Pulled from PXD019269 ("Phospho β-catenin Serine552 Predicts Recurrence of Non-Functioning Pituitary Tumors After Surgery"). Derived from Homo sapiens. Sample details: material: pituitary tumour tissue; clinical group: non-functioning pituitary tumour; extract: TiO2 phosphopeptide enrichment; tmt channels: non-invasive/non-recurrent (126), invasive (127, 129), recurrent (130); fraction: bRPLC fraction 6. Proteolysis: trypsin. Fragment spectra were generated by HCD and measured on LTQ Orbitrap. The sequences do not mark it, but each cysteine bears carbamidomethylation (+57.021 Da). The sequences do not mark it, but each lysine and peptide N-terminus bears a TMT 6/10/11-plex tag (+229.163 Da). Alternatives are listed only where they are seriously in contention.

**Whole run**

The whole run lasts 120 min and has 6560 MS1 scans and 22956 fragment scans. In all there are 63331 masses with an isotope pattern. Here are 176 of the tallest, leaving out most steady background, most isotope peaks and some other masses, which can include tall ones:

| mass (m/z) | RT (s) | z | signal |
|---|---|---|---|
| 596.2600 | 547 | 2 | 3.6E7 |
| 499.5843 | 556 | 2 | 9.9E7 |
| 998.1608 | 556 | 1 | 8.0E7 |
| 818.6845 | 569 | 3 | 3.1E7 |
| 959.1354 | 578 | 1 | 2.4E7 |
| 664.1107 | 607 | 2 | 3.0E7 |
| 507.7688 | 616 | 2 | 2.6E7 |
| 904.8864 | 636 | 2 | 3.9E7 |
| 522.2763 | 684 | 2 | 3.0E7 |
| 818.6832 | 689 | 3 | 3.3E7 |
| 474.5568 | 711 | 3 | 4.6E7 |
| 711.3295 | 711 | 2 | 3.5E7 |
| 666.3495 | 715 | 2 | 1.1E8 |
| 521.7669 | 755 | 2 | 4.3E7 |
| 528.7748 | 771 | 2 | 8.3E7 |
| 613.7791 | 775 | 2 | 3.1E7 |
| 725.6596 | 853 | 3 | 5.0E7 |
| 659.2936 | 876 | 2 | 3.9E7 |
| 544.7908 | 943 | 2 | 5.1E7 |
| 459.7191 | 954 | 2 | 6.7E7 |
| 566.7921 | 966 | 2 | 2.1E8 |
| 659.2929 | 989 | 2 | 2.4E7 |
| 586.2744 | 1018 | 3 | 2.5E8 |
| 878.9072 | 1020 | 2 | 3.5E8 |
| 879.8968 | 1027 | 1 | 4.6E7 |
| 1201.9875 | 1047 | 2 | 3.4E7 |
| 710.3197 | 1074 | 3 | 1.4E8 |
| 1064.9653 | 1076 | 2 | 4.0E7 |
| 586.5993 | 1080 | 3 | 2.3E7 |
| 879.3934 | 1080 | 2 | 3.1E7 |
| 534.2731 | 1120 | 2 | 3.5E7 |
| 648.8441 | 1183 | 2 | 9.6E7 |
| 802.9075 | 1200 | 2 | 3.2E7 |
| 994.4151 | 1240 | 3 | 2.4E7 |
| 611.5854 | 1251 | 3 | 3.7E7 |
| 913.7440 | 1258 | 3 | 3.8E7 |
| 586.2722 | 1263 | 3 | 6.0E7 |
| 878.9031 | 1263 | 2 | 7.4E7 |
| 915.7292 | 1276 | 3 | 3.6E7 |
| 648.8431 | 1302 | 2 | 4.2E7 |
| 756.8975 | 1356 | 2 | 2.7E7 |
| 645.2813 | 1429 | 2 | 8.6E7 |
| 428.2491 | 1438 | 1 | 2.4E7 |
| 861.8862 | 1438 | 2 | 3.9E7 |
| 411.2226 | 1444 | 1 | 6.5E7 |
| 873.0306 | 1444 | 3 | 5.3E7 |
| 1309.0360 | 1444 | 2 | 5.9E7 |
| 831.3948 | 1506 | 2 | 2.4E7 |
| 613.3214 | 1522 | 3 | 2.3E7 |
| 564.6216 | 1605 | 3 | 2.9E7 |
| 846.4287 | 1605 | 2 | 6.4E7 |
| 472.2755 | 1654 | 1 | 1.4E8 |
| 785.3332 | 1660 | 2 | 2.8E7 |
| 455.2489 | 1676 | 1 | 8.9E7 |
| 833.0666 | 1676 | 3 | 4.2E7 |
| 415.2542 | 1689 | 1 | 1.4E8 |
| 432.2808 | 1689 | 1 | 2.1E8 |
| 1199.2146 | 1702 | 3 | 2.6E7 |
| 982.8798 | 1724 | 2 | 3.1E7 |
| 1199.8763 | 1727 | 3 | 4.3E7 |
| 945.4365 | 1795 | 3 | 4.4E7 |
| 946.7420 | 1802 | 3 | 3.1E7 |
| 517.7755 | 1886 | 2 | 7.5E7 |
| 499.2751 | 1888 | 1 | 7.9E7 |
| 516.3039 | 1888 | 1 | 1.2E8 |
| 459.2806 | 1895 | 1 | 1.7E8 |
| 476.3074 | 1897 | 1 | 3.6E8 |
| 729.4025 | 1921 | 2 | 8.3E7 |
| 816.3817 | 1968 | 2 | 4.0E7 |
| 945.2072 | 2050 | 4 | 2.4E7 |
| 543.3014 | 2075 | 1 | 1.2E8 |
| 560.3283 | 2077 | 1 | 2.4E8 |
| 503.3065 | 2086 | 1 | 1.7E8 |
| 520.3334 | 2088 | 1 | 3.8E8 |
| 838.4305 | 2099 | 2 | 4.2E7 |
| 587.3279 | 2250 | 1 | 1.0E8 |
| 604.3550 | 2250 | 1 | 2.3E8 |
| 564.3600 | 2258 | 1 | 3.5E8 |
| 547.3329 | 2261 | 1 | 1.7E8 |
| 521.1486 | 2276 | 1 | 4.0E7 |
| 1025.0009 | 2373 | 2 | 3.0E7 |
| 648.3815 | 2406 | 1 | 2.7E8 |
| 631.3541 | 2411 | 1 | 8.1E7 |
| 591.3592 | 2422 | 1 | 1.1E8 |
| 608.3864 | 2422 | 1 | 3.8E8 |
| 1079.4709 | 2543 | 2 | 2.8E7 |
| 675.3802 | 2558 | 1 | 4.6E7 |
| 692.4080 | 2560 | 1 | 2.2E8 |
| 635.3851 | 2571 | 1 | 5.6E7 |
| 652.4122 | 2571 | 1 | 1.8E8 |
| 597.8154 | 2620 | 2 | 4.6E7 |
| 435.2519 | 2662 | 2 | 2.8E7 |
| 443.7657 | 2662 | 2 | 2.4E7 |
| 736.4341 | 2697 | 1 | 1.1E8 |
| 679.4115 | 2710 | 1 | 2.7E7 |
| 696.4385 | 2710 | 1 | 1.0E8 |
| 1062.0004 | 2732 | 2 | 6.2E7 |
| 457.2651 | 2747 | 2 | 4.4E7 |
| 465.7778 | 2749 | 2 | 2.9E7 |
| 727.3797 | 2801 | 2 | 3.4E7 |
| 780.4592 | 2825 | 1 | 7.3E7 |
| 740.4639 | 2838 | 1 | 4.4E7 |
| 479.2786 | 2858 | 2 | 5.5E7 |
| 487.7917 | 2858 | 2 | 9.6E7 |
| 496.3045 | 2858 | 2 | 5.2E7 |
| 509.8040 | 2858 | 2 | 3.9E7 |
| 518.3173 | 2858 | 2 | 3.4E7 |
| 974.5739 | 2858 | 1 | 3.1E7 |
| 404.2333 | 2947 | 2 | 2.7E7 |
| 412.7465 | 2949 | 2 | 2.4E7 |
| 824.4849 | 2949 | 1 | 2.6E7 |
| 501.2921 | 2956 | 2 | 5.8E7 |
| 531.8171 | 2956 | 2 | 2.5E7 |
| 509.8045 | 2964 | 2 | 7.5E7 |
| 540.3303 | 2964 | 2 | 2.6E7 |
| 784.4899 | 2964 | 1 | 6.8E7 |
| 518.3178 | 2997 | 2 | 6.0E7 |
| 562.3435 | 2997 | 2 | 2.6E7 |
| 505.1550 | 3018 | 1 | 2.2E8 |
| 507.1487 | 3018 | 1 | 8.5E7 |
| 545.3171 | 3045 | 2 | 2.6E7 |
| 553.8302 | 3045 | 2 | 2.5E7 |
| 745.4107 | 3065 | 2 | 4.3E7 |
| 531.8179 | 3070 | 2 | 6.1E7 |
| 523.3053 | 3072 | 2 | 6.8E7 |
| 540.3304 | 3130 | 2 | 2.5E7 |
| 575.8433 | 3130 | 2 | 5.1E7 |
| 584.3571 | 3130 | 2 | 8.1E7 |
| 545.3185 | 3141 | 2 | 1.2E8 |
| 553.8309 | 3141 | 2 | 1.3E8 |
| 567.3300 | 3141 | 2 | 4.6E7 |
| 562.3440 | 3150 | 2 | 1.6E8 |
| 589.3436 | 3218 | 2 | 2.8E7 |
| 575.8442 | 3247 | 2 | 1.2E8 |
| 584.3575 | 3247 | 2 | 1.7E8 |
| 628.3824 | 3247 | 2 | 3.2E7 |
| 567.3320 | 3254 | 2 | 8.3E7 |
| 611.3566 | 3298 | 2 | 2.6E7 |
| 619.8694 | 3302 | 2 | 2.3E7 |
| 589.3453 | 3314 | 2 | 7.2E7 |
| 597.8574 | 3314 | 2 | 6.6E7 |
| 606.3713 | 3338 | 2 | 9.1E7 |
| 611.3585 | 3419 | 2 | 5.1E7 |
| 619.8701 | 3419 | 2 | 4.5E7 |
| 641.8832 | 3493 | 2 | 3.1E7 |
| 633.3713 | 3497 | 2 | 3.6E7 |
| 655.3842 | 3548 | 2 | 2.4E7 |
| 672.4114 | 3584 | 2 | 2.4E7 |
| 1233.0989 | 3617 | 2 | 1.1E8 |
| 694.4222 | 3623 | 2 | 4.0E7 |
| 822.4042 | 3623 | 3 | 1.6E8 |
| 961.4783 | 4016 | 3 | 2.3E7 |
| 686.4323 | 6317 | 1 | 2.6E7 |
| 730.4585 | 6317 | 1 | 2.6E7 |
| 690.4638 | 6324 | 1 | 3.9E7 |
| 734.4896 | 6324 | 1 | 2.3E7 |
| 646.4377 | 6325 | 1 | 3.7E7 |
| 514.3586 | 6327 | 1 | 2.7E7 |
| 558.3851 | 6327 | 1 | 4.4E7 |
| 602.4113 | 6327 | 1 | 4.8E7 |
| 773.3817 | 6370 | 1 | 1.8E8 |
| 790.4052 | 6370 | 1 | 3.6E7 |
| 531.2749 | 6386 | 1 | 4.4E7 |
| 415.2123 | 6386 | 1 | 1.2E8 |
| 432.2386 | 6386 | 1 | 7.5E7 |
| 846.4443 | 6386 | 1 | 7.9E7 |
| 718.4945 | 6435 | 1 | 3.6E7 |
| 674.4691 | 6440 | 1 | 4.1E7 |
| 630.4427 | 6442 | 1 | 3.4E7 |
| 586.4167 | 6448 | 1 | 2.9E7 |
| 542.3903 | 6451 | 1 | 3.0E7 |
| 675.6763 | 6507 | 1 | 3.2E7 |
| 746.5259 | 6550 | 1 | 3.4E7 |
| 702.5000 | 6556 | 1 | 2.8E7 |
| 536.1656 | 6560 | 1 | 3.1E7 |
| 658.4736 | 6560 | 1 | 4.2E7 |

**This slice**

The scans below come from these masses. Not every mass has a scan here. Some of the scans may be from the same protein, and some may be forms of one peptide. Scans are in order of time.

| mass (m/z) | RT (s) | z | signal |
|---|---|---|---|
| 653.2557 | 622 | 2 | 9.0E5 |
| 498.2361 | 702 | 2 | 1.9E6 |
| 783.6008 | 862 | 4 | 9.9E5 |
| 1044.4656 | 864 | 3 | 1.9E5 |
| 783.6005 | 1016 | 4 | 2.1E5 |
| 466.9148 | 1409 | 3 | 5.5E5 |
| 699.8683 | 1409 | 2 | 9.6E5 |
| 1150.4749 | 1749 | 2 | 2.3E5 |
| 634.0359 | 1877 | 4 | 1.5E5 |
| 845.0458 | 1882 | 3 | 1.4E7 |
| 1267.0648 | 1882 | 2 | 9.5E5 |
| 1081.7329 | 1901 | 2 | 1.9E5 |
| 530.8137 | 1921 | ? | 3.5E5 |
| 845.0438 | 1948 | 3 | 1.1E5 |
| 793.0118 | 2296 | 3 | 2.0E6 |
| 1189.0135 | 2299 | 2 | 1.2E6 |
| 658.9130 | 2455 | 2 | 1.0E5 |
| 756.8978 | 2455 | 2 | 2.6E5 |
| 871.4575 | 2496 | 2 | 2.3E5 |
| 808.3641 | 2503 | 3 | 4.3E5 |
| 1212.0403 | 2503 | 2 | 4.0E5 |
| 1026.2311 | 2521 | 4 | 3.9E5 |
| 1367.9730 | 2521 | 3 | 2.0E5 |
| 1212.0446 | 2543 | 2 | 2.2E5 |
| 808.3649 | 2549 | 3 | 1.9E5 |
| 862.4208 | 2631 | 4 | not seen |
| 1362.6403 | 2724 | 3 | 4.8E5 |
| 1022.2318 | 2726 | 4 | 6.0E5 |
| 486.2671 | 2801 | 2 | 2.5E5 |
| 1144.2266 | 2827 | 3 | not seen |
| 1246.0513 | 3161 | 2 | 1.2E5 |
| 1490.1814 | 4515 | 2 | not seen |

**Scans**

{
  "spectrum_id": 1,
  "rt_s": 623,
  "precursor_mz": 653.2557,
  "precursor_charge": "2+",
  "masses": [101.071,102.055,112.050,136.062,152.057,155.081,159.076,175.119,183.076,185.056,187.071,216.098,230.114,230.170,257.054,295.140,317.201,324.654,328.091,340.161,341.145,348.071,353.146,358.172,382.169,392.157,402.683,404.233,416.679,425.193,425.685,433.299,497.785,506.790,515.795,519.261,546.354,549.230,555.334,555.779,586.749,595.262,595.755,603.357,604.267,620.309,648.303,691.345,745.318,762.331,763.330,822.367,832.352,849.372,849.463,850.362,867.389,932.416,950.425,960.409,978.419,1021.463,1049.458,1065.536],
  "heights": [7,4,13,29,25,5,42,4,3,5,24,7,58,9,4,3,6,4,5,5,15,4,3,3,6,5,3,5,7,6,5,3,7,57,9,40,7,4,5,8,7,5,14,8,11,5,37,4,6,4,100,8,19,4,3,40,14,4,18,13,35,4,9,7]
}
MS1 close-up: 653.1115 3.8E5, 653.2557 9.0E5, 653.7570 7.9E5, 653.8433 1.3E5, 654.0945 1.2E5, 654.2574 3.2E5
What each peak is: 763.33: b5, 230.11: y3-H3PO4, 159.08: y2-H3PO4, 519.26: b3, 850.36: b6, 648.30: b4, 978.42: b7, 832.35: b6-H2O, 950.43: a7, 960.41: b7-H2O, 604.27: prec-H3PO4 2+, 1049.46: b8, 230.17: whole tag, 822.37: a6, 216.10: internal SQ, 101.07: immonium Q, 745.32: b5-H2O, 317.20: b1, 620.31: a4, 404.23: b2, 328.09: y3, 102.06: immonium E, 1021.46: a8, 257.05: y2, 358.17: y4-H3PO4
Sequences that fit: {"SSDEDSQAT[Phospho]G": "high"}
Source protein: Solute carrier family 23 member 2 (SLC23A2, Q9UGH3)

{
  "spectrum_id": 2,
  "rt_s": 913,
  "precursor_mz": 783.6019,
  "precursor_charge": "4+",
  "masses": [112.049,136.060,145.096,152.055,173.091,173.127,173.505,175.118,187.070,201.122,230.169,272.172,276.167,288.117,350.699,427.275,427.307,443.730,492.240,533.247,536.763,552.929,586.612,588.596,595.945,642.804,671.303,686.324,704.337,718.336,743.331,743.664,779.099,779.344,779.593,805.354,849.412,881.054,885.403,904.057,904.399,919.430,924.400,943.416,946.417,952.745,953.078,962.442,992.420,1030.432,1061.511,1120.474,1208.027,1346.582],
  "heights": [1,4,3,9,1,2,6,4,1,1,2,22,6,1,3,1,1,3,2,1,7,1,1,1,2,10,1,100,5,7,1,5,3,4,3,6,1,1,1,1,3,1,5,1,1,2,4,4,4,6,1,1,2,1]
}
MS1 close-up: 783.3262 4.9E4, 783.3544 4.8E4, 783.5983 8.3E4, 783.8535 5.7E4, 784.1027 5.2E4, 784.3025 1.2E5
What each peak is: 686.32: b12 2+, 642.80: b11 2+, 536.76: b9 2+, 718.34: y6, 276.17: y2, 805.35: b21 3+, 1030.43: y18 2+, 924.40: y16 2+, 175.12: y1, 779.34: prec-NH3 4+, 953.08: b25 3+ iso1, 350.70: b5 2+, 779.59: prec-NH3 4+ iso1, 443.73: b7 2+, 779.10: prec-H2O 4+, 904.40: y8, 230.17: whole tag, 595.95: b15 3+, 492.24: y4, 952.75: b25 3+, 552.93: b14 3+, 1120.47: y10, 1346.58: y12, 743.33: b19 3+, 671.30: b17 3+, 187.07: internal EG
Sequences that fit: {"GGRAEGEGEPDSEREPESEGEPESETR": "high"}
Source protein: Transcription elongation factor A protein-like 2 (TCEAL2, Q9H3H9)

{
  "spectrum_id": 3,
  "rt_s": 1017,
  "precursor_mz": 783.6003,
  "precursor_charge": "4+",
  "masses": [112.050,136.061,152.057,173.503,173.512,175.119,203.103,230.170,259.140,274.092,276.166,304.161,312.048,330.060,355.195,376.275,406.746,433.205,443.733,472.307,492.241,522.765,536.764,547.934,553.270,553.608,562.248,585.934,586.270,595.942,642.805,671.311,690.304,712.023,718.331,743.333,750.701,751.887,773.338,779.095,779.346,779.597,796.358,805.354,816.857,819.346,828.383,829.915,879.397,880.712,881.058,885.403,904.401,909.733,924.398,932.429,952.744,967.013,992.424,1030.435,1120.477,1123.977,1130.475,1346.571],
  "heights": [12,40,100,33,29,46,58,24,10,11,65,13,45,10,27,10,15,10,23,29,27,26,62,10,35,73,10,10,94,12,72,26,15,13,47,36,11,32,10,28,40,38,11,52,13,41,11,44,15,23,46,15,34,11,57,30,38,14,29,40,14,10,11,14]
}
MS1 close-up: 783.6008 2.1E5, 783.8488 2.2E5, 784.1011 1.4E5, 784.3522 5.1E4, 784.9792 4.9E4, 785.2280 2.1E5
The same precursor as scan 2, but 2 min later. Shared peaks include that scan's y2, y4, y6, y8, y10, y12, y16 2+ and y18 2+.
What each peak is: 642.81: b11 2+, 276.17: y2, 536.76: b9 2+, 924.40: y16 2+, 805.35: b21 3+, 718.33: y6, 175.12: y1, 1030.44: y18 2+, 779.35: prec-NH3 4+, 952.74: b25 3+, 779.60: prec-NH3 4+ iso1, 743.33: b19 3+, 904.40: y8, 779.10: prec-H2O 4+, 492.24: y4, 671.31: b17 3+, 230.17: whole tag, 880.71: b23 3+, 443.73: b7 2+, 1120.48: y10, 1346.57: y12, 595.94: b15 3+, 909.73: b24 3+, 259.14: y2-NH3
Sequences that fit: {"GGRAEGEGEPDSEREPESEGEPESETR": "fairly high"}
Source protein: Transcription elongation factor A protein-like 2 (TCEAL2, Q9H3H9)

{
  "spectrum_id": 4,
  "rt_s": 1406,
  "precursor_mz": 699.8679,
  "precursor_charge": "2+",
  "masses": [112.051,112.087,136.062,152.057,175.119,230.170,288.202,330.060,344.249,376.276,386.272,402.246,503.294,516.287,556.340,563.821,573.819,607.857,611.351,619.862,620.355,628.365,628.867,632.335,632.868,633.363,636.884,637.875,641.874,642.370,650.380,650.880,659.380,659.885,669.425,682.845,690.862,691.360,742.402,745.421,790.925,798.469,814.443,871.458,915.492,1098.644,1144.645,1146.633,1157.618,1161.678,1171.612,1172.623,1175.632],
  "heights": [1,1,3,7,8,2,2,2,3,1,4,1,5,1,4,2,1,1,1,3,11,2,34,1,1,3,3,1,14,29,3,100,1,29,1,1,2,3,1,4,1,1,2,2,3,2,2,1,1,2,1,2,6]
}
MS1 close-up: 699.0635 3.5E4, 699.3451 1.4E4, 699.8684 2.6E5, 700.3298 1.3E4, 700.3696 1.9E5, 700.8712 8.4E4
What each peak is: 650.88: prec-H3PO4 2+, 175.12: y1, 503.29: y4, 556.34: b3-H3PO4, 745.42: y6, 386.27: b1, 691.36: prec-NH3 2+, 915.49: y8-H3PO4, 814.44: y7-H3PO4, 230.17: whole tag, 288.20: y2, 690.86: prec-H2O 2+, 563.82: b8-H3PO4 2+, 112.09: immonium R-NH3, 798.47: b5-H3PO4, 632.34: y5, 402.25: y3, 669.43: b4-H3PO4
Sequences that fit: {"RTS[Phospho]IETNIR": "fairly high", "RT[Phospho]SIETNIR": "very low"}
Positional isomers that this scan does not fully resolve.
Source protein: POU domain, class 2, transcription factor 1 (POU2F1, P14859) (or a close relative)

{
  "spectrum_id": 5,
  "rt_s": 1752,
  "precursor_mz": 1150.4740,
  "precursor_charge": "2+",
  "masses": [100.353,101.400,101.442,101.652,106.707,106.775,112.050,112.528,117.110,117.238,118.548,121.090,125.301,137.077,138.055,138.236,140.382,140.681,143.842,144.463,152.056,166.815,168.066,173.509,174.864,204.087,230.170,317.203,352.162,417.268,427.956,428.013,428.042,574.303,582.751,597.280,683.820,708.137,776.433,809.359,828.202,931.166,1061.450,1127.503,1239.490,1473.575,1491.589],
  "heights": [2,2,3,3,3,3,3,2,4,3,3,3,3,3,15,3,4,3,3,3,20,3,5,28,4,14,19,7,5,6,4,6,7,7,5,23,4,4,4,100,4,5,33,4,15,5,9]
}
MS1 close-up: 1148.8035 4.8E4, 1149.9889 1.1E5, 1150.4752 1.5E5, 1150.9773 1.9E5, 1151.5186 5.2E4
What each peak is: 809.36: y6, 1061.45: b7, 597.28: y4, 230.17: whole tag, 1239.49: y10, 1491.59: b11, 317.20: b1, 574.30: b3, 417.27: a2, 1473.58: b11-H2O
Sequences that fit: {"SQENEEDGEEDPDRYVC": "medium"}
Source protein: Presenilin-2 (PSEN2, P49810), if the peptide is right

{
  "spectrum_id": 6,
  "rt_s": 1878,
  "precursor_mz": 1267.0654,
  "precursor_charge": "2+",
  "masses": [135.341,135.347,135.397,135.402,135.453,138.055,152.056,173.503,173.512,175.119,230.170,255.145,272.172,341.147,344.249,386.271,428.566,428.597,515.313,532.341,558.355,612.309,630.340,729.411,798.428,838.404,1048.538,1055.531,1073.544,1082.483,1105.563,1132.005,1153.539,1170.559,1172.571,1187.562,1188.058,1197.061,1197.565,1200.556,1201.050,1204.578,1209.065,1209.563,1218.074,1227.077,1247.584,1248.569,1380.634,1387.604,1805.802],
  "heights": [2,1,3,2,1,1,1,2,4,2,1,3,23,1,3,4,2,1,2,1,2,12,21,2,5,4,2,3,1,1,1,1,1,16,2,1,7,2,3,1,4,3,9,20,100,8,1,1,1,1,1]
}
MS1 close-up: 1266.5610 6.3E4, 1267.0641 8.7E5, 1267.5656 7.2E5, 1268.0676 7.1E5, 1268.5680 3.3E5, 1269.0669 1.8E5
What each peak is: 1218.07: prec-H3PO4 2+, 272.17: y2, 630.34: b3, 1170.56: b9-H3PO4, 612.31: y6, 798.43: b5-H3PO4, 386.27: b1, 838.40: y8, 255.15: y2-NH3, 1055.53: b8-H3PO4, 729.41: b4, 515.31: b2, 175.12: y1, 1048.54: y10, 1248.57: y12-NH3, 1105.56: y11, 1805.80: y18-H3PO4, 1247.58: y12-H2O, 230.17: whole tag, 1387.60: b11-H3PO4, 341.15: internal PEGG
Sequences that fit: {"REDVS[Phospho]AGEDCGPLPEGGPEPR": "high"}
Source protein: Pro-opiomelanocortin (POMC, P01189)

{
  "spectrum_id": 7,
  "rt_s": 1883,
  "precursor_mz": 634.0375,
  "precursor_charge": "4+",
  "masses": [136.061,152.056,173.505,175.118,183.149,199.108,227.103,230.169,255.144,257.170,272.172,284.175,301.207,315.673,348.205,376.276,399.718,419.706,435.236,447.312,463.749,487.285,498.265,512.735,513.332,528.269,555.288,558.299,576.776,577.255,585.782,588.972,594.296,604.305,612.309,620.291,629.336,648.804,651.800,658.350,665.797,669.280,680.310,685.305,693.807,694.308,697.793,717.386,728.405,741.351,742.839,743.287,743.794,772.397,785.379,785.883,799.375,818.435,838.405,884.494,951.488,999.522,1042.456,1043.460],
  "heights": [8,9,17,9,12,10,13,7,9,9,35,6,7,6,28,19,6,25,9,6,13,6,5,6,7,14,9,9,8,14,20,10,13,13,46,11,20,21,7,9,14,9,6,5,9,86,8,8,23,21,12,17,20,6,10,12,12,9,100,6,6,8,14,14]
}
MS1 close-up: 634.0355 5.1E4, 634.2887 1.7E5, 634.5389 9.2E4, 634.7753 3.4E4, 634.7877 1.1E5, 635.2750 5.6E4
Same neutral mass as scan 6, at another charge and at about the same time. Shared peaks include that scan's y1, y2, y6 and y8.
What each peak is: 838.41: y8, 694.31: b11-H3PO4 2+, 612.31: y6, 272.17: y2, 419.71: y8 2+, 741.35: y7, 743.79: b11 2+ iso1, 585.78: b9-H3PO4 2+, 743.29: b11 2+, 528.27: b8-H3PO4 2+, 665.80: b10-H3PO4 2+, 577.26: b8 2+, 594.30: y6-H2O, 463.75: b7-H3PO4 2+, 227.10: internal PE, 742.84: b12-H3PO4 2+, 799.38: b13-H3PO4 2+, 199.11: internal PE-CO, 555.29: y5, 255.14: y2-NH3, 175.12: y1, 435.24: b6-H3PO4 2+, 230.17: whole tag, 951.49: y9, 315.67: b3 2+, 399.72: b5-H3PO4 2+, 512.74: b7 2+, 498.27: y4
Sequences that fit: {"REDVS[Phospho]AGEDCGPLPEGGPEPR": "high"}
Source protein: Pro-opiomelanocortin (POMC, P01189)

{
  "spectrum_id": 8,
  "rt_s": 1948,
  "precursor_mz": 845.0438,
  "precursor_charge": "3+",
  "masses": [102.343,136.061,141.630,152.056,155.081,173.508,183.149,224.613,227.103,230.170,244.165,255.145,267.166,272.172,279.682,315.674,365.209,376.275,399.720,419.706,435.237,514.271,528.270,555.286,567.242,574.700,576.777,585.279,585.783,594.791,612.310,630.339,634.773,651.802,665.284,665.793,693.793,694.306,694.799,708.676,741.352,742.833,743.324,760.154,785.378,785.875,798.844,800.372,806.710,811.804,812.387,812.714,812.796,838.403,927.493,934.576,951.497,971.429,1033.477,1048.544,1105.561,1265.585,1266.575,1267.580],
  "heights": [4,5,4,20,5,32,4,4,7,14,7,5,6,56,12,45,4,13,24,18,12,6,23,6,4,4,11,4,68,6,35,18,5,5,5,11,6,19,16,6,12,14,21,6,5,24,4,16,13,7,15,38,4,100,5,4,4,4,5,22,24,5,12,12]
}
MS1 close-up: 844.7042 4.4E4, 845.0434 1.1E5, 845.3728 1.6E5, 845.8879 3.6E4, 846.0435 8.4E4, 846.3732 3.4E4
Same neutral mass as scan 6, in a different charge state. The peaks in common include that scan's b3, y2, y6, y8, y10 and y11.
What each peak is: 838.40: y8, 585.78: b9-H3PO4 2+, 272.17: y2, 315.67: b3 2+, 812.71: prec-H3PO4 3+ iso1, 612.31: y6, 399.72: b5-H3PO4 2+, 1105.56: y11, 528.27: b8-H3PO4 2+, 1048.54: y10, 694.31: b11-H3PO4 2+, 419.71: y8 2+, 630.34: b3, 812.39: prec-H3PO4 3+, 230.17: whole tag, 742.83: b12-H3PO4 2+, 435.24: b6-H3PO4 2+, 741.35: y7, 665.79: b10-H3PO4 2+, 227.10: internal PE, 555.29: y5, 155.08: internal GP, 634.77: b9 2+, 1265.59: y12, 255.15: y2-NH3, 951.50: y9, 567.24: internal PEGGPE, 365.21: b4 2+
Sequences that fit: {"REDVS[Phospho]AGEDCGPLPEGGPEPR": "high"}
Source protein: Pro-opiomelanocortin (POMC, P01189)

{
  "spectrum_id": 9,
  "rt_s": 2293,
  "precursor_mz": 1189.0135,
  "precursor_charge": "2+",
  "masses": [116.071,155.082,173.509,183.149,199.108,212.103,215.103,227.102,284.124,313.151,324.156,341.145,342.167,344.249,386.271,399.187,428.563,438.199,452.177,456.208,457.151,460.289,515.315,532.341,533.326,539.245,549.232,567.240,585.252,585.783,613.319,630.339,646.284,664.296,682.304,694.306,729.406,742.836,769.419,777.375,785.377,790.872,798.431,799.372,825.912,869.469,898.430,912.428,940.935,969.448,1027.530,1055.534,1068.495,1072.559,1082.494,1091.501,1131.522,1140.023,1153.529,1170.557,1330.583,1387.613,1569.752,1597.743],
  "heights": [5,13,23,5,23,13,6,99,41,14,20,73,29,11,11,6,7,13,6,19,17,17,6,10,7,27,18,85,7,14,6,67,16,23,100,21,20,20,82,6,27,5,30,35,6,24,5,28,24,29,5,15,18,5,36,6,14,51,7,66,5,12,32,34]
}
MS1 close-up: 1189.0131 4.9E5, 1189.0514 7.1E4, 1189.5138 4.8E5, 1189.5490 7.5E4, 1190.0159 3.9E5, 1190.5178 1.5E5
Compared with scan 8, this peptide measures about 156.10 Da lighter. Recurring here: scan 8's b3. Moved by the same mass: that scan's y2 to 116.07 (y1 here), y5 to 399.19 (y4 here), y6 to 456.21 (y5 here), y7 to 585.25 (y6 here), y8 to 682.30 (y7 here).
What each peak is: 682.30: y7, 227.10: y2-H2O, 567.24: y6-H2O, 341.15: internal PEGG, 630.34: b3, 1170.56: b9-H3PO4, 1140.02: prec-H3PO4 2+, 284.12: internal PEG, 1082.49: b19-H3PO4 2+, 799.37: b13-H3PO4 2+, 1597.74: b13-H3PO4, 798.43: b5-H3PO4, 342.17: y3, 969.45: b17-H3PO4 2+, 912.43: b15-H3PO4 2+, 869.47: b6-H3PO4, 940.94: b16-H3PO4 2+, 664.30: y7-H2O, 694.31: b11-H3PO4 2+, 729.41: b4, 742.84: b12-H3PO4 2+, 324.16: y3-H2O, 456.21: y5, 1055.53: b8-H3PO4, 155.08: internal GP, 438.20: y5-H2O, 212.10: internal GGP, 1387.61: b11-H3PO4, 386.27: b1, 585.25: y6, 777.38: y8-H2O, 215.10: internal DV, 515.32: b2, 399.19: y4, 613.32: b3-NH3, 1330.58: b10-H3PO4, 116.07: y1
Sequences that fit: {"REDVS[Phospho]AGEDCGPLPEGGPEP": "high"}
Source protein: Pro-opiomelanocortin (POMC, P01189)

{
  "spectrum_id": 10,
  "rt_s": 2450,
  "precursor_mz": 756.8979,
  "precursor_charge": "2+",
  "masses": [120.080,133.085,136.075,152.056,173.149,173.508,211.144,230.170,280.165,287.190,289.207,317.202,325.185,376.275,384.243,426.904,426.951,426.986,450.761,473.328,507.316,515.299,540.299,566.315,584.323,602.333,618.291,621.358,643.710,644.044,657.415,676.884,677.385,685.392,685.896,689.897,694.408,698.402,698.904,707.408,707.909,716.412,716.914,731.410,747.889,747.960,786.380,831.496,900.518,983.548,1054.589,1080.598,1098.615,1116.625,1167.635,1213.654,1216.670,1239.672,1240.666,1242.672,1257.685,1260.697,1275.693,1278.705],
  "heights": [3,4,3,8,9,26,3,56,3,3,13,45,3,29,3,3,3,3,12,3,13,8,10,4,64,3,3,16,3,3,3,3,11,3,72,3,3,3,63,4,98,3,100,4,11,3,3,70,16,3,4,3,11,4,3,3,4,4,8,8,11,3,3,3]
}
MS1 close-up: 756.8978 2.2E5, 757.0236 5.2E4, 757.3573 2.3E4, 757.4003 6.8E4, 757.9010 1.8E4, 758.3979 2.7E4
What each peak is: 707.91: prec-H3PO4 2+, 831.50: y5, 584.32: b4-H3PO4, 230.17: whole tag, 317.20: b1, 376.28: y1, 900.52: y6-H3PO4, 621.36: y3, 289.21: a1, 507.32: y2, 450.76: y6-H3PO4 2+, 1098.62: y8-H3PO4, 747.89: prec-H2O 2+, 515.30: b3, 325.19: internal PLN, 211.14: internal PL
Sequences that fit: {"SPTS[Phospho]PLNMK": "fairly high"}
Source protein: SWI/SNF-related matrix-associated actin-dependent regulator of chromatin subfamily A member 1 (SMARCA1, P28370)

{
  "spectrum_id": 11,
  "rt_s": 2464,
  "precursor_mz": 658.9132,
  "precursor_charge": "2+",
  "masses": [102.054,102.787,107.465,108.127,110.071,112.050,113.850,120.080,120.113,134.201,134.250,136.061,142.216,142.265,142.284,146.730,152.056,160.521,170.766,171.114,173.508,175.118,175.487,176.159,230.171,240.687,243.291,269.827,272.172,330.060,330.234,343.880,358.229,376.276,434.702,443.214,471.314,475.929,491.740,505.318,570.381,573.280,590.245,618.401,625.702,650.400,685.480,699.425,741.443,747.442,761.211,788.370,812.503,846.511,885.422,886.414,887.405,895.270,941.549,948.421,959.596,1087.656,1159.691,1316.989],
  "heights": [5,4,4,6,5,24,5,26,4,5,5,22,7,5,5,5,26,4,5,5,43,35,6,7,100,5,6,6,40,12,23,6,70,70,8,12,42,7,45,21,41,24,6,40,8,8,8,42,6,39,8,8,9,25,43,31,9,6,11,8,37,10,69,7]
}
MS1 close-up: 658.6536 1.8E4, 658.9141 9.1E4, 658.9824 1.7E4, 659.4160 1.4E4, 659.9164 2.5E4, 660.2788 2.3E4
What each peak is: 230.17: whole tag, 376.28: y1, 358.23: b1, 699.43: b4, 471.31: b2, 570.38: b3, 618.40: y3, 747.44: y4, 959.60: y6, 846.51: y5, 330.23: a1, 505.32: y2, 941.55: b6, 812.50: b5, 650.40: prec-NH3 2+, 102.05: immonium E
Sequences that fit: {"QLVEIEK": "fairly high"}
Source protein: Haptoglobin (HP, P00738) (or a close relative)

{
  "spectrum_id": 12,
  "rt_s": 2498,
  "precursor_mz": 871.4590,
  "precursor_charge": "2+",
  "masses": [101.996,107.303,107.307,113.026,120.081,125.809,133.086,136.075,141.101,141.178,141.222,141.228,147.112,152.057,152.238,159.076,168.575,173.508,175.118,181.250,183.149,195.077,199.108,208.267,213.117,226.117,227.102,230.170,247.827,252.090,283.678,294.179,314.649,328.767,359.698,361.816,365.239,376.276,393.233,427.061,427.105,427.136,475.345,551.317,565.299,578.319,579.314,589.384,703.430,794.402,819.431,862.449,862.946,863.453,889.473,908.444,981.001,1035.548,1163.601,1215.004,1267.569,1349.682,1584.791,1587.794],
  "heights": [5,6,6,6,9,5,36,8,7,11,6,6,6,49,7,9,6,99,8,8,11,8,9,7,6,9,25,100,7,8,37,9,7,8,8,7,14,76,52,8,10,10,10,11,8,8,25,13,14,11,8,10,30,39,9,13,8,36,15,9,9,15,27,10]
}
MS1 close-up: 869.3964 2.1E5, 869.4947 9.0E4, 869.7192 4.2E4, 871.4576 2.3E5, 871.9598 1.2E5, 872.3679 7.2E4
What each peak is: 230.17: whole tag, 376.28: y1, 393.23: b1, 863.45: prec-NH3 2+ iso1, 1035.55: y7, 862.95: prec-NH3 2+, 579.31: b2, 1163.60: y8, 1349.68: y9, 703.43: y4, 365.24: a1, 908.44: b5, 589.38: y3, 551.32: a2, 794.40: b4, 475.35: y2, 862.45: prec-H2O 2+, 1267.57: b8, 136.08: immonium Y
Sequences that fit: {"YWQSNMNNVK": "high"}
Source protein: pre-mRNA 3' end processing protein WDR33 (WDR33, Q9C0J8)

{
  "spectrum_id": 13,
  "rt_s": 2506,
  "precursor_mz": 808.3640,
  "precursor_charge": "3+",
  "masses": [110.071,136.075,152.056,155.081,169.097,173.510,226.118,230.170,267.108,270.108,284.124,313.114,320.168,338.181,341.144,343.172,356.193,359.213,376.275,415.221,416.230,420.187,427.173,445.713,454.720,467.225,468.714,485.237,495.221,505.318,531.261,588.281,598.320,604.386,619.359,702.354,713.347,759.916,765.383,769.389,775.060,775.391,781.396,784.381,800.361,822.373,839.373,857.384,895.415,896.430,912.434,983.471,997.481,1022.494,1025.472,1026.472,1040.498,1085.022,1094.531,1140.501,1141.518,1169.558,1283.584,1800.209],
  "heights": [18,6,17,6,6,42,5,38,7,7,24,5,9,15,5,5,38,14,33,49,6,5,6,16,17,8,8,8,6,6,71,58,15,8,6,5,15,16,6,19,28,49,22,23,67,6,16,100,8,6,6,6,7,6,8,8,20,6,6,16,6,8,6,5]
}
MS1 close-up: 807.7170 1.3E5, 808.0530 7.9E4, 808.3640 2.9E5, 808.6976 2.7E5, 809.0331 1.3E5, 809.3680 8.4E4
What each peak is: 857.38: b7, 531.26: b3, 800.36: b6, 588.28: b4, 230.17: whole tag, 356.19: y3, 284.12: internal PAD, 784.38: y7, 1040.50: y10, 110.07: immonium H, 839.37: b7-H2O, 1140.50: b10, 713.35: y6, 338.18: y3-H2O, 598.32: y5, 359.21: b1, 895.42: y8-NH3, 1026.47: b9 iso1, 485.24: y4, 467.23: y4-H2O, 1025.47: b9, 267.11: internal EH, 270.11: internal DGP, 997.48: a9, 983.47: y9, 416.23: b2, 155.08: internal GP, 1283.58: y13, 1022.49: y10-H2O, 169.10: internal PA, 495.22: internal DLEH, 912.43: y8, 341.14: internal DGPA, 226.12: internal GPA
Sequences that fit: {"EGDGPDGPADDGAGAQADLEHSL": "high"}
Source protein: Pro-opiomelanocortin (POMC, P01189)

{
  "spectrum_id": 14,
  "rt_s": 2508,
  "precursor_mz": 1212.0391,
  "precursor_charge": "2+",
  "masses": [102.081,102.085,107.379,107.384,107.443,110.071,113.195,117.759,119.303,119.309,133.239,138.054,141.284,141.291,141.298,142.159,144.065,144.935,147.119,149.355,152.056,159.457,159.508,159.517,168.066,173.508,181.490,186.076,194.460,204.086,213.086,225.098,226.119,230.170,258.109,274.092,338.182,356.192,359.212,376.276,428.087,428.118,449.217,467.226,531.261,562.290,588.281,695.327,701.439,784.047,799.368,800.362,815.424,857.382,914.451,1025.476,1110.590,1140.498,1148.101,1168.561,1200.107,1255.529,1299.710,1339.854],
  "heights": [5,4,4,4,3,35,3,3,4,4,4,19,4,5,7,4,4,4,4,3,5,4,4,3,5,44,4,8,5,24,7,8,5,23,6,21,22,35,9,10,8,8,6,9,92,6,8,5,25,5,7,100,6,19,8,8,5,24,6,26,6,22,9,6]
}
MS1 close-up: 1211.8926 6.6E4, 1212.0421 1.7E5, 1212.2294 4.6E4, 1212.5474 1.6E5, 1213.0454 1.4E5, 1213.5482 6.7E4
Same neutral mass as scan 13, in a different charge state and at about the same time. Shared peaks include scan 13's b1, b3, b4, b6, b7, b9, b10 and y3.
What each peak is: 800.36: b6, 531.26: b3, 356.19: y3, 110.07: immonium H, 1168.56: y12, 1140.50: b10, 230.17: whole tag, 1255.53: b11, 338.18: y3-H2O, 857.38: b7, 467.23: y4-H2O, 359.21: b1, 225.10: internal HS, 1025.48: b9, 588.28: b4, 213.09: internal PD, 226.12: internal GPA
Sequences that fit: {"EGDGPDGPADDGAGAQADLEHSL": "fairly high"}
Source protein: Pro-opiomelanocortin (POMC, P01189)

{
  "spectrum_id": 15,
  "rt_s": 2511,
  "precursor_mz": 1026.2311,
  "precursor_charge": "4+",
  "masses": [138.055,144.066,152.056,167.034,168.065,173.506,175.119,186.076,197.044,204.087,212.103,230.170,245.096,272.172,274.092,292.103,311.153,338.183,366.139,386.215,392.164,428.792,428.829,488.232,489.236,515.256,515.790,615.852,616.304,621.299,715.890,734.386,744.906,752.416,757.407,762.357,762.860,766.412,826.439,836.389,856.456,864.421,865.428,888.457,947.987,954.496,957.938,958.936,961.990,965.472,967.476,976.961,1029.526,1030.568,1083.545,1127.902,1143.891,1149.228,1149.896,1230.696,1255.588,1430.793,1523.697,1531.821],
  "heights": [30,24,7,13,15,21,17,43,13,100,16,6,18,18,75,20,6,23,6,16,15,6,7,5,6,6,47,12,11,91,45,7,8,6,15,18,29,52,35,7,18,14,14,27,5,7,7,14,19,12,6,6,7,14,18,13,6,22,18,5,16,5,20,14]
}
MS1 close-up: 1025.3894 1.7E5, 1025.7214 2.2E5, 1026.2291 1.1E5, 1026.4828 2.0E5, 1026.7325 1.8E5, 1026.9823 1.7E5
What each peak is: 204.09: oxonium HexNAc, 274.09: oxonium NeuAc-H2O, 766.41: b10 2+, 515.79: b5 2+, 715.89: b9 2+, 186.08: oxonium HexNAc-H2O, 826.44: y7, 138.06: oxonium HexNAc fragment, 762.86: y14 2+ iso1, 888.46: b12 2+, 144.07: oxonium HexNAc fragment, 1149.23: Y0 3+, 292.10: oxonium NeuAc, 1523.70: y14, 961.99: b13 2+, 245.10: internal PM[Oxidation], 762.36: y14 2+, 272.17: y2, 1083.55: y9, 175.12: y1, 1255.59: y11, 386.22: y3, 212.10: internal NP, 757.41: b10-H2O 2+, 168.07: oxonium HexNAc-2H2O, 392.16: internal PM[Oxidation]F, 1030.57: b5, 1531.82: b10, 615.85: b7 2+, 616.30: y5, 957.94: y17 2+, 954.50: y8, 515.26: y4, 366.14: oxonium HexHexNAc, 230.17: whole tag, 1230.70: b7
Sequences that fit: {"ACKPDLSAETPM[Oxidation]FPGNGDEQPLTENPR with O-linked sugar of composition HexNAc1Hex1NeuAc1 (+656.228 Da) (unlocalised)": "fairly high"}
Source protein: Pro-opiomelanocortin (POMC, P01189)

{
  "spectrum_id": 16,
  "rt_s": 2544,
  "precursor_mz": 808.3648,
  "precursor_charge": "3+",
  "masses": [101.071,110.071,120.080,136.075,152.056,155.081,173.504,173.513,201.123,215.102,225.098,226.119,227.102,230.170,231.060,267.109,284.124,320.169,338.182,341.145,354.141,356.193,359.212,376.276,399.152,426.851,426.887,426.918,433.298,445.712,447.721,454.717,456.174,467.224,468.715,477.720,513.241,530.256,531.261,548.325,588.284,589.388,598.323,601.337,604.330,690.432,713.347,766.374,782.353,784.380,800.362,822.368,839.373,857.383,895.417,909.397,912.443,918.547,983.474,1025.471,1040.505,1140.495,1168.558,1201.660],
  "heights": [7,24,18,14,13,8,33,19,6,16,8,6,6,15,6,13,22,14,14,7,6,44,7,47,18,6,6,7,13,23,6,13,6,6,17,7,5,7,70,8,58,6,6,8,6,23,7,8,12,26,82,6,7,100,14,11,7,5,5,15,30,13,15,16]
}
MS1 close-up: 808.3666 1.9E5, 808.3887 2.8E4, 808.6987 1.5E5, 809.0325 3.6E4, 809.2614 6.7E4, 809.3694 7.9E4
The same precursor as scan 13. Shared peaks include that scan's b10, y3, y5, y6, y7, y8, y9 and y10.
What each peak is: 857.38: b7, 800.36: b6, 531.26: b3, 588.28: b4, 356.19: y3, 1040.51: y10, 784.38: y7, 110.07: immonium H, 284.12: internal PAD, 399.15: internal PADD, 1168.56: y12, 1025.47: b9, 230.17: whole tag, 895.42: y8-NH3, 338.18: y3-H2O, 267.11: internal EH, 1140.50: b10, 782.35: b6-H2O, 909.40: y19-H2O 2+, 155.08: internal GP, 225.10: internal HS, 766.37: y7-H2O, 839.37: b7-H2O, 101.07: immonium Q, 359.21: b1, 341.15: internal DGPA, 713.35: y6, 912.44: y8, 467.22: y4-H2O, 456.17: internal PADDG, 598.32: y5, 201.12: y2-H2O, 354.14: internal EHS, 447.72: y8-H2O 2+, 231.06: internal DD, 226.12: internal GPA, 983.47: y9
Sequences that fit: {"EGDGPDGPADDGAGAQADLEHSL": "high"}
Source protein: Pro-opiomelanocortin (POMC, P01189)

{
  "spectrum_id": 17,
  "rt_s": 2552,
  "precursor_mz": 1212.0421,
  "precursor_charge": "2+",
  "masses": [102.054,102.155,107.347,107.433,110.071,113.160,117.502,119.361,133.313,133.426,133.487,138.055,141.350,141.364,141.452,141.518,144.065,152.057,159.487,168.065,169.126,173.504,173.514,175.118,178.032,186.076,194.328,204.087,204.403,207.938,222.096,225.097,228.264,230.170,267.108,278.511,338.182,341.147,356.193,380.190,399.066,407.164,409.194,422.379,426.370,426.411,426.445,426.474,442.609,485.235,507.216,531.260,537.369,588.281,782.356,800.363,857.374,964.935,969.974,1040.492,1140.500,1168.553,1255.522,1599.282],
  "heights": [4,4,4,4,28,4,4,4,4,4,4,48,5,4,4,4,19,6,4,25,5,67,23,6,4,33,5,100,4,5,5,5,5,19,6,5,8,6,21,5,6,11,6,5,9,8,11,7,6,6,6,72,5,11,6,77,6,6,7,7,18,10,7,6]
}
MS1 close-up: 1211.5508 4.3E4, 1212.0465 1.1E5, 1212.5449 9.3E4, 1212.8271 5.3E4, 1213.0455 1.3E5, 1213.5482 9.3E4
The same neutral mass as scan 13, at another charge. Shared peaks include scan 13's b3, b4, b6, b7, b10, y3, y4 and y10.
What each peak is: 800.36: b6, 531.26: b3, 110.07: immonium H, 356.19: y3, 230.17: whole tag, 1140.50: b10, 588.28: b4, 1168.55: y12, 338.18: y3-H2O, 1255.52: b11, 1040.49: y10, 857.37: b7, 485.24: y4, 782.36: b6-H2O, 341.15: internal DGPA, 380.19: internal LEH, 102.05: immonium E
Sequences that fit: {"EGDGPDGPADDGAGAQADLEHSL": "fairly high"}
Source protein: Pro-opiomelanocortin (POMC, P01189)

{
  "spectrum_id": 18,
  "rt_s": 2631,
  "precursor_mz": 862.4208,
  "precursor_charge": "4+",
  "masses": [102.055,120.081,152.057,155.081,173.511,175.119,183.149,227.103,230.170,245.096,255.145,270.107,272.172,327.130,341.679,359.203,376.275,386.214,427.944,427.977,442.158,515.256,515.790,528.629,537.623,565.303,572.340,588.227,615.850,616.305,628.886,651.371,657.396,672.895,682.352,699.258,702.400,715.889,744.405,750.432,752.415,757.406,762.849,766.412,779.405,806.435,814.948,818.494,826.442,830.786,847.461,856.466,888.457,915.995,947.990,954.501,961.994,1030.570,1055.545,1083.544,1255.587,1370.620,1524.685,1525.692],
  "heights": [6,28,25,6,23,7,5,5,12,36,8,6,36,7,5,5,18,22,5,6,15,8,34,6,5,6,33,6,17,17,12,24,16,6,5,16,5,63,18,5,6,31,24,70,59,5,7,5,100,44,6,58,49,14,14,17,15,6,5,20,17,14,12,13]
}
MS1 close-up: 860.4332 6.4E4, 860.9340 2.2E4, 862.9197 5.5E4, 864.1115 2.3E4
What each peak is: 826.44: y7, 766.41: b10 2+, 715.89: b9 2+, 888.46: b12 2+, 272.17: y2, 245.10: internal PM[Oxidation], 515.79: b5 2+, 757.41: b10-H2O 2+, 120.08: immonium F, 762.85: y14 2+, 651.37: b8 2+, 386.21: y3, 1083.54: y9, 616.31: y5, 615.85: b7 2+, 954.50: y8, 1255.59: y11, 442.16: internal PGN[Deamidated]GD, 961.99: b13 2+, 1370.62: y12, 1525.69: y14 iso1, 230.17: whole tag, 1524.69: y14, 515.26: y4, 255.15: y2-NH3, 175.12: y1, 327.13: internal PGN[Deamidated]G, 102.06: immonium E, 270.11: internal PGN[Deamidated], 1030.57: b5, 155.08: internal PG, 818.49: b3, 806.44: b11-NH3 2+
Sequences that fit: {"ACKPDLSAETPM[Oxidation]FPGN[Deamidated]GDEQPLTENPR": "fairly high"}
Source protein: Pro-opiomelanocortin (POMC, P01189)

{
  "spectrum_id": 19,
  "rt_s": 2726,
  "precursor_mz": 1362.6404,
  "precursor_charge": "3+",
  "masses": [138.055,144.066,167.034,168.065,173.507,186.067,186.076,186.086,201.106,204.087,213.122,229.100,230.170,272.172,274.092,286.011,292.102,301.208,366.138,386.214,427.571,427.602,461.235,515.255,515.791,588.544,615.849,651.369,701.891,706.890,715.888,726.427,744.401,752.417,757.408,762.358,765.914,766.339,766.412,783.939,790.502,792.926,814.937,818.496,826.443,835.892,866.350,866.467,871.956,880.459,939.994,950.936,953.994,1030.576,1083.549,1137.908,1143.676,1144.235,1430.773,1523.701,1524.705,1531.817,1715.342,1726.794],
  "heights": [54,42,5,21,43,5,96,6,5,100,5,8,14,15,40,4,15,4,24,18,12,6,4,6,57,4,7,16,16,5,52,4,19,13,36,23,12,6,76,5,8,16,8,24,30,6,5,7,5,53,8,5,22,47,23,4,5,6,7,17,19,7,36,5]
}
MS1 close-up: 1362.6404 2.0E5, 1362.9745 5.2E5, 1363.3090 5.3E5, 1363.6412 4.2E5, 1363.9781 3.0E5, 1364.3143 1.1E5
What each peak is: 204.09: oxonium HexNAc, 186.08: oxonium HexNAc-H2O, 766.41: b10 2+, 515.79: b5 2+, 138.06: oxonium HexNAc fragment, 880.46: b12 2+, 715.89: b9 2+, 1030.58: b5, 144.07: oxonium HexNAc fragment, 274.09: oxonium NeuAc-H2O, 757.41: b10-H2O 2+, 1715.34: Y0 2+, 826.44: y7, 818.50: b3, 366.14: oxonium HexHexNAc, 1083.55: y9, 762.36: y14 2+, 953.99: b13 2+, 168.07: oxonium HexNAc-2H2O, 1524.71: y14 iso1, 386.21: y3, 1523.70: y14, 651.37: b8 2+, 272.17: y2, 292.10: oxonium NeuAc, 230.17: whole tag, 229.10: internal PM, 814.94: b11 2+, 790.50: a3, 1531.82: b10, 1430.77: b9, 615.85: b7 2+, 515.26: y4, 835.89: y15 2+, 201.11: internal PM-CO, 706.89: b9-H2O 2+, 461.24: b2, 301.21: b1
Sequences that fit: {"ACKPDLSAETPMFPGNGDEQPLTENPR with O-linked sugar of composition HexNAc1Hex1NeuAc1 (+656.228 Da); the site is not settled": "fairly high"}
Source protein: Pro-opiomelanocortin (POMC, P01189)

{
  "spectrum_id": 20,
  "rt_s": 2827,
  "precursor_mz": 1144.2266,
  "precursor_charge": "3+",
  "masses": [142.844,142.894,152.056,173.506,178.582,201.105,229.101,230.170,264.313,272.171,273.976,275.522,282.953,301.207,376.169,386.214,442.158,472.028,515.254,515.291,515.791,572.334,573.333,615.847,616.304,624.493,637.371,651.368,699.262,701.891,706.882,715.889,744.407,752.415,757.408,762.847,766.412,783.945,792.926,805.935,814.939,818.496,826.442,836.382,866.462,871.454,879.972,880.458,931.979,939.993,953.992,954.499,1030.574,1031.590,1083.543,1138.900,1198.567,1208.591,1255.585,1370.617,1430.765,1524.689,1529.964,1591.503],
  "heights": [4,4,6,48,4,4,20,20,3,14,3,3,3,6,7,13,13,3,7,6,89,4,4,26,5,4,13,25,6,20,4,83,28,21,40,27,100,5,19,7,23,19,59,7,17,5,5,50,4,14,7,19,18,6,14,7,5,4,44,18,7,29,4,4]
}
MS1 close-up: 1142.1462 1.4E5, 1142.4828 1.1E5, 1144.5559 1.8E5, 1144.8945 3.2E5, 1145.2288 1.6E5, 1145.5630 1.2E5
Compared with scan 18, the neutral mass is about 16.00 Da lighter. Recurring here: that scan's y5, y7, y8, y9, y11, y12, y14 and y14 2+. Shifted by that mass, divided by the ion's charge: that scan's b12 2+ to 880.46, b13 2+ to 953.99.
What each peak is: 766.41: b10 2+, 515.79: b5 2+, 715.89: b9 2+, 826.44: y7, 880.46: b12 2+, 1255.59: y11, 757.41: b10-H2O 2+, 1524.69: y14, 762.85: y14 2+, 615.85: b7 2+, 651.37: b8 2+, 814.94: b11 2+, 230.17: whole tag, 229.10: internal PM, 818.50: b3, 954.50: y8, 1030.57: b5, 1370.62: y12, 272.17: y2, 1083.54: y9, 386.21: y3, 442.16: internal PGN[Deamidated]GD, 805.94: b11-H2O 2+, 376.17: internal PMF, 953.99: b13 2+, 836.38: y15 2+, 1430.77: b9, 515.25: y4, 301.21: b1, 616.30: y5, 871.45: b12-H2O 2+, 1198.57: y10, 201.11: internal PM-CO, 706.88: b9-H2O 2+, 572.33: b6 2+
Sequences that fit: {"ACKPDLSAETPMFPGN[Deamidated]GDEQPLTENPR": "fairly high"}
Source protein: Pro-opiomelanocortin (POMC, P01189)

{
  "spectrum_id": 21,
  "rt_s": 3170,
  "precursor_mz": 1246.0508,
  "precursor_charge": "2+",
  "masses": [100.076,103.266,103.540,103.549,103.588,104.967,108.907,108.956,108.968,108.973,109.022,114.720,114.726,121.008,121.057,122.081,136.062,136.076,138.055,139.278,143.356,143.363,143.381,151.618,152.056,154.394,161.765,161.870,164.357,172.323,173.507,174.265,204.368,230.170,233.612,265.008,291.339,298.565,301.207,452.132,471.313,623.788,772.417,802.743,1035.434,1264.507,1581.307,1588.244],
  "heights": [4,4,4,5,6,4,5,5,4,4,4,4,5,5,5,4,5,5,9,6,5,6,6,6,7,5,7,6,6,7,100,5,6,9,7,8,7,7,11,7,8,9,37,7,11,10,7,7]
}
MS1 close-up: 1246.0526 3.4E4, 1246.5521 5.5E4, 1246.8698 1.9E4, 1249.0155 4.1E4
What each peak is: 772.42: b5, 301.21: b1, 1035.43: y11, 1264.51: y14, 230.17: whole tag, 471.31: b3
Sequences that fit: {"ALGWDWGPDGGDSGEGSAGEGER": "low"}
Source protein: Long-chain fatty acid transport protein 3 (SLC27A3, Q5K4L6), if the peptide is right

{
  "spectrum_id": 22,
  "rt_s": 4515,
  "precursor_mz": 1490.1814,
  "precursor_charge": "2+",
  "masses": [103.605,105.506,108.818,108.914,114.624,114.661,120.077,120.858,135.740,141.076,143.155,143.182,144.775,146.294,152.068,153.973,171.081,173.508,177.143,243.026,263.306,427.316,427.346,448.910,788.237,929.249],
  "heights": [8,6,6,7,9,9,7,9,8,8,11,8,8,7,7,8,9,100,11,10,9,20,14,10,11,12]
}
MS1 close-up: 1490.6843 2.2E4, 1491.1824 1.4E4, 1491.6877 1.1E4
What each peak is: -
Sequences that fit: no peptide assigned

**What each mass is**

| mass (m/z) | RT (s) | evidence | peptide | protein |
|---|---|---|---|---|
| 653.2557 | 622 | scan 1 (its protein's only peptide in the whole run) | SSDEDSQAT[Phospho]G | SLC23A2 (rests on one peptide) |
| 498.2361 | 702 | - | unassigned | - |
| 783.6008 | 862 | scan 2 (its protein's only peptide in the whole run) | GGRAEGEGEPDSEREPESEGEPESETR | TCEAL2 (rests on one peptide) |
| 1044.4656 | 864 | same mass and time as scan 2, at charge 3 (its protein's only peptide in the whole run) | GGRAEGEGEPDSEREPESEGEPESETR | TCEAL2 (rests on one peptide) |
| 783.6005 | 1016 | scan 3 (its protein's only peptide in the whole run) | GGRAEGEGEPDSEREPESEGEPESETR | TCEAL2 (rests on one peptide) |
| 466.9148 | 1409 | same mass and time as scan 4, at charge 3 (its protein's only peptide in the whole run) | RTS[Phospho]IETNIR (site uncertain) | POU2F1 (or a close relative) (rests on one peptide) |
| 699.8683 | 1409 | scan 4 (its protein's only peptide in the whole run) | RTS[Phospho]IETNIR (site uncertain) | POU2F1 (or a close relative) (rests on one peptide) |
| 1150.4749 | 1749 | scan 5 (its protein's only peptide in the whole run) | SQENEEDGEEDPDRYVC (uncertain) | PSEN2, if the peptide is right (rests on one peptide) |
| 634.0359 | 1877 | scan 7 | REDVS[Phospho]AGEDCGPLPEGGPEPR | POMC |
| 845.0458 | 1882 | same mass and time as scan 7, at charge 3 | REDVS[Phospho]AGEDCGPLPEGGPEPR | POMC |
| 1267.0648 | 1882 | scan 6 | REDVS[Phospho]AGEDCGPLPEGGPEPR | POMC |
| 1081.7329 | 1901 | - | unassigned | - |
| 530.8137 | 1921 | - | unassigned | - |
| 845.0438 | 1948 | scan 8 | REDVS[Phospho]AGEDCGPLPEGGPEPR | POMC |
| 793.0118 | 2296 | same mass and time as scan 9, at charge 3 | REDVS[Phospho]AGEDCGPLPEGGPEP | POMC |
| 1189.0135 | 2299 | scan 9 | REDVS[Phospho]AGEDCGPLPEGGPEP | POMC |
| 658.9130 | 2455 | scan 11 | QLVEIEK | HP (or a close relative) |
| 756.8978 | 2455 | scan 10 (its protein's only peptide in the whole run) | SPTS[Phospho]PLNMK | SMARCA1 (rests on one peptide) |
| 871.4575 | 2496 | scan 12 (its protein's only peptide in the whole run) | YWQSNMNNVK | WDR33 (rests on one peptide) |
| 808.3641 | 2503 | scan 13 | EGDGPDGPADDGAGAQADLEHSL | POMC |
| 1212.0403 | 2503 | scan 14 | EGDGPDGPADDGAGAQADLEHSL | POMC |
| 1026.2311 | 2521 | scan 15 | ACKPDLSAETPM[Oxidation]FPGNGDEQPLTENPR with O-linked sugar of composition HexNAc1Hex1NeuAc1 (+656.228 Da); the site is not settled | POMC |
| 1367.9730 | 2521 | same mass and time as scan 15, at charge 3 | ACKPDLSAETPM[Oxidation]FPGNGDEQPLTENPR with O-linked sugar of composition HexNAc1Hex1NeuAc1 (+656.228 Da); the site is not settled | POMC |
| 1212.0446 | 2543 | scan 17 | EGDGPDGPADDGAGAQADLEHSL | POMC |
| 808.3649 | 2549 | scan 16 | EGDGPDGPADDGAGAQADLEHSL | POMC |
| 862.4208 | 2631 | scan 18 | ACKPDLSAETPM[Oxidation]FPGN[Deamidated]GDEQPLTENPR | POMC |
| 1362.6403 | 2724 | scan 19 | ACKPDLSAETPMFPGNGDEQPLTENPR and O-linked sugar of composition HexNAc1Hex1NeuAc1 (+656.228 Da), position not fixed by the fragments | POMC |
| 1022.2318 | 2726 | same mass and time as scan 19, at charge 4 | ACKPDLSAETPMFPGNGDEQPLTENPR and O-linked sugar of composition HexNAc1Hex1NeuAc1 (+656.228 Da), position not fixed by the fragments | POMC |
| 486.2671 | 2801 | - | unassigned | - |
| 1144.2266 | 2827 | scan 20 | ACKPDLSAETPMFPGN[Deamidated]GDEQPLTENPR | POMC |
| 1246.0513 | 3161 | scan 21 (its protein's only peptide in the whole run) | ALGWDWGPDGGDSGEGSAGEGER (uncertain) | SLC27A3, if the peptide is right (rests on one peptide) |
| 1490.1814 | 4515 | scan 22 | unassigned | - |

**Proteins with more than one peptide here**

- Scans 6, 7, 8, 9, 13, 14, 15, 16, 17, 18, 19 and 20: 4 peptides of Pro-opiomelanocortin (POMC, P01189). These scans cover residues 49-75, 104-124 and 187-209 of its 267 residues.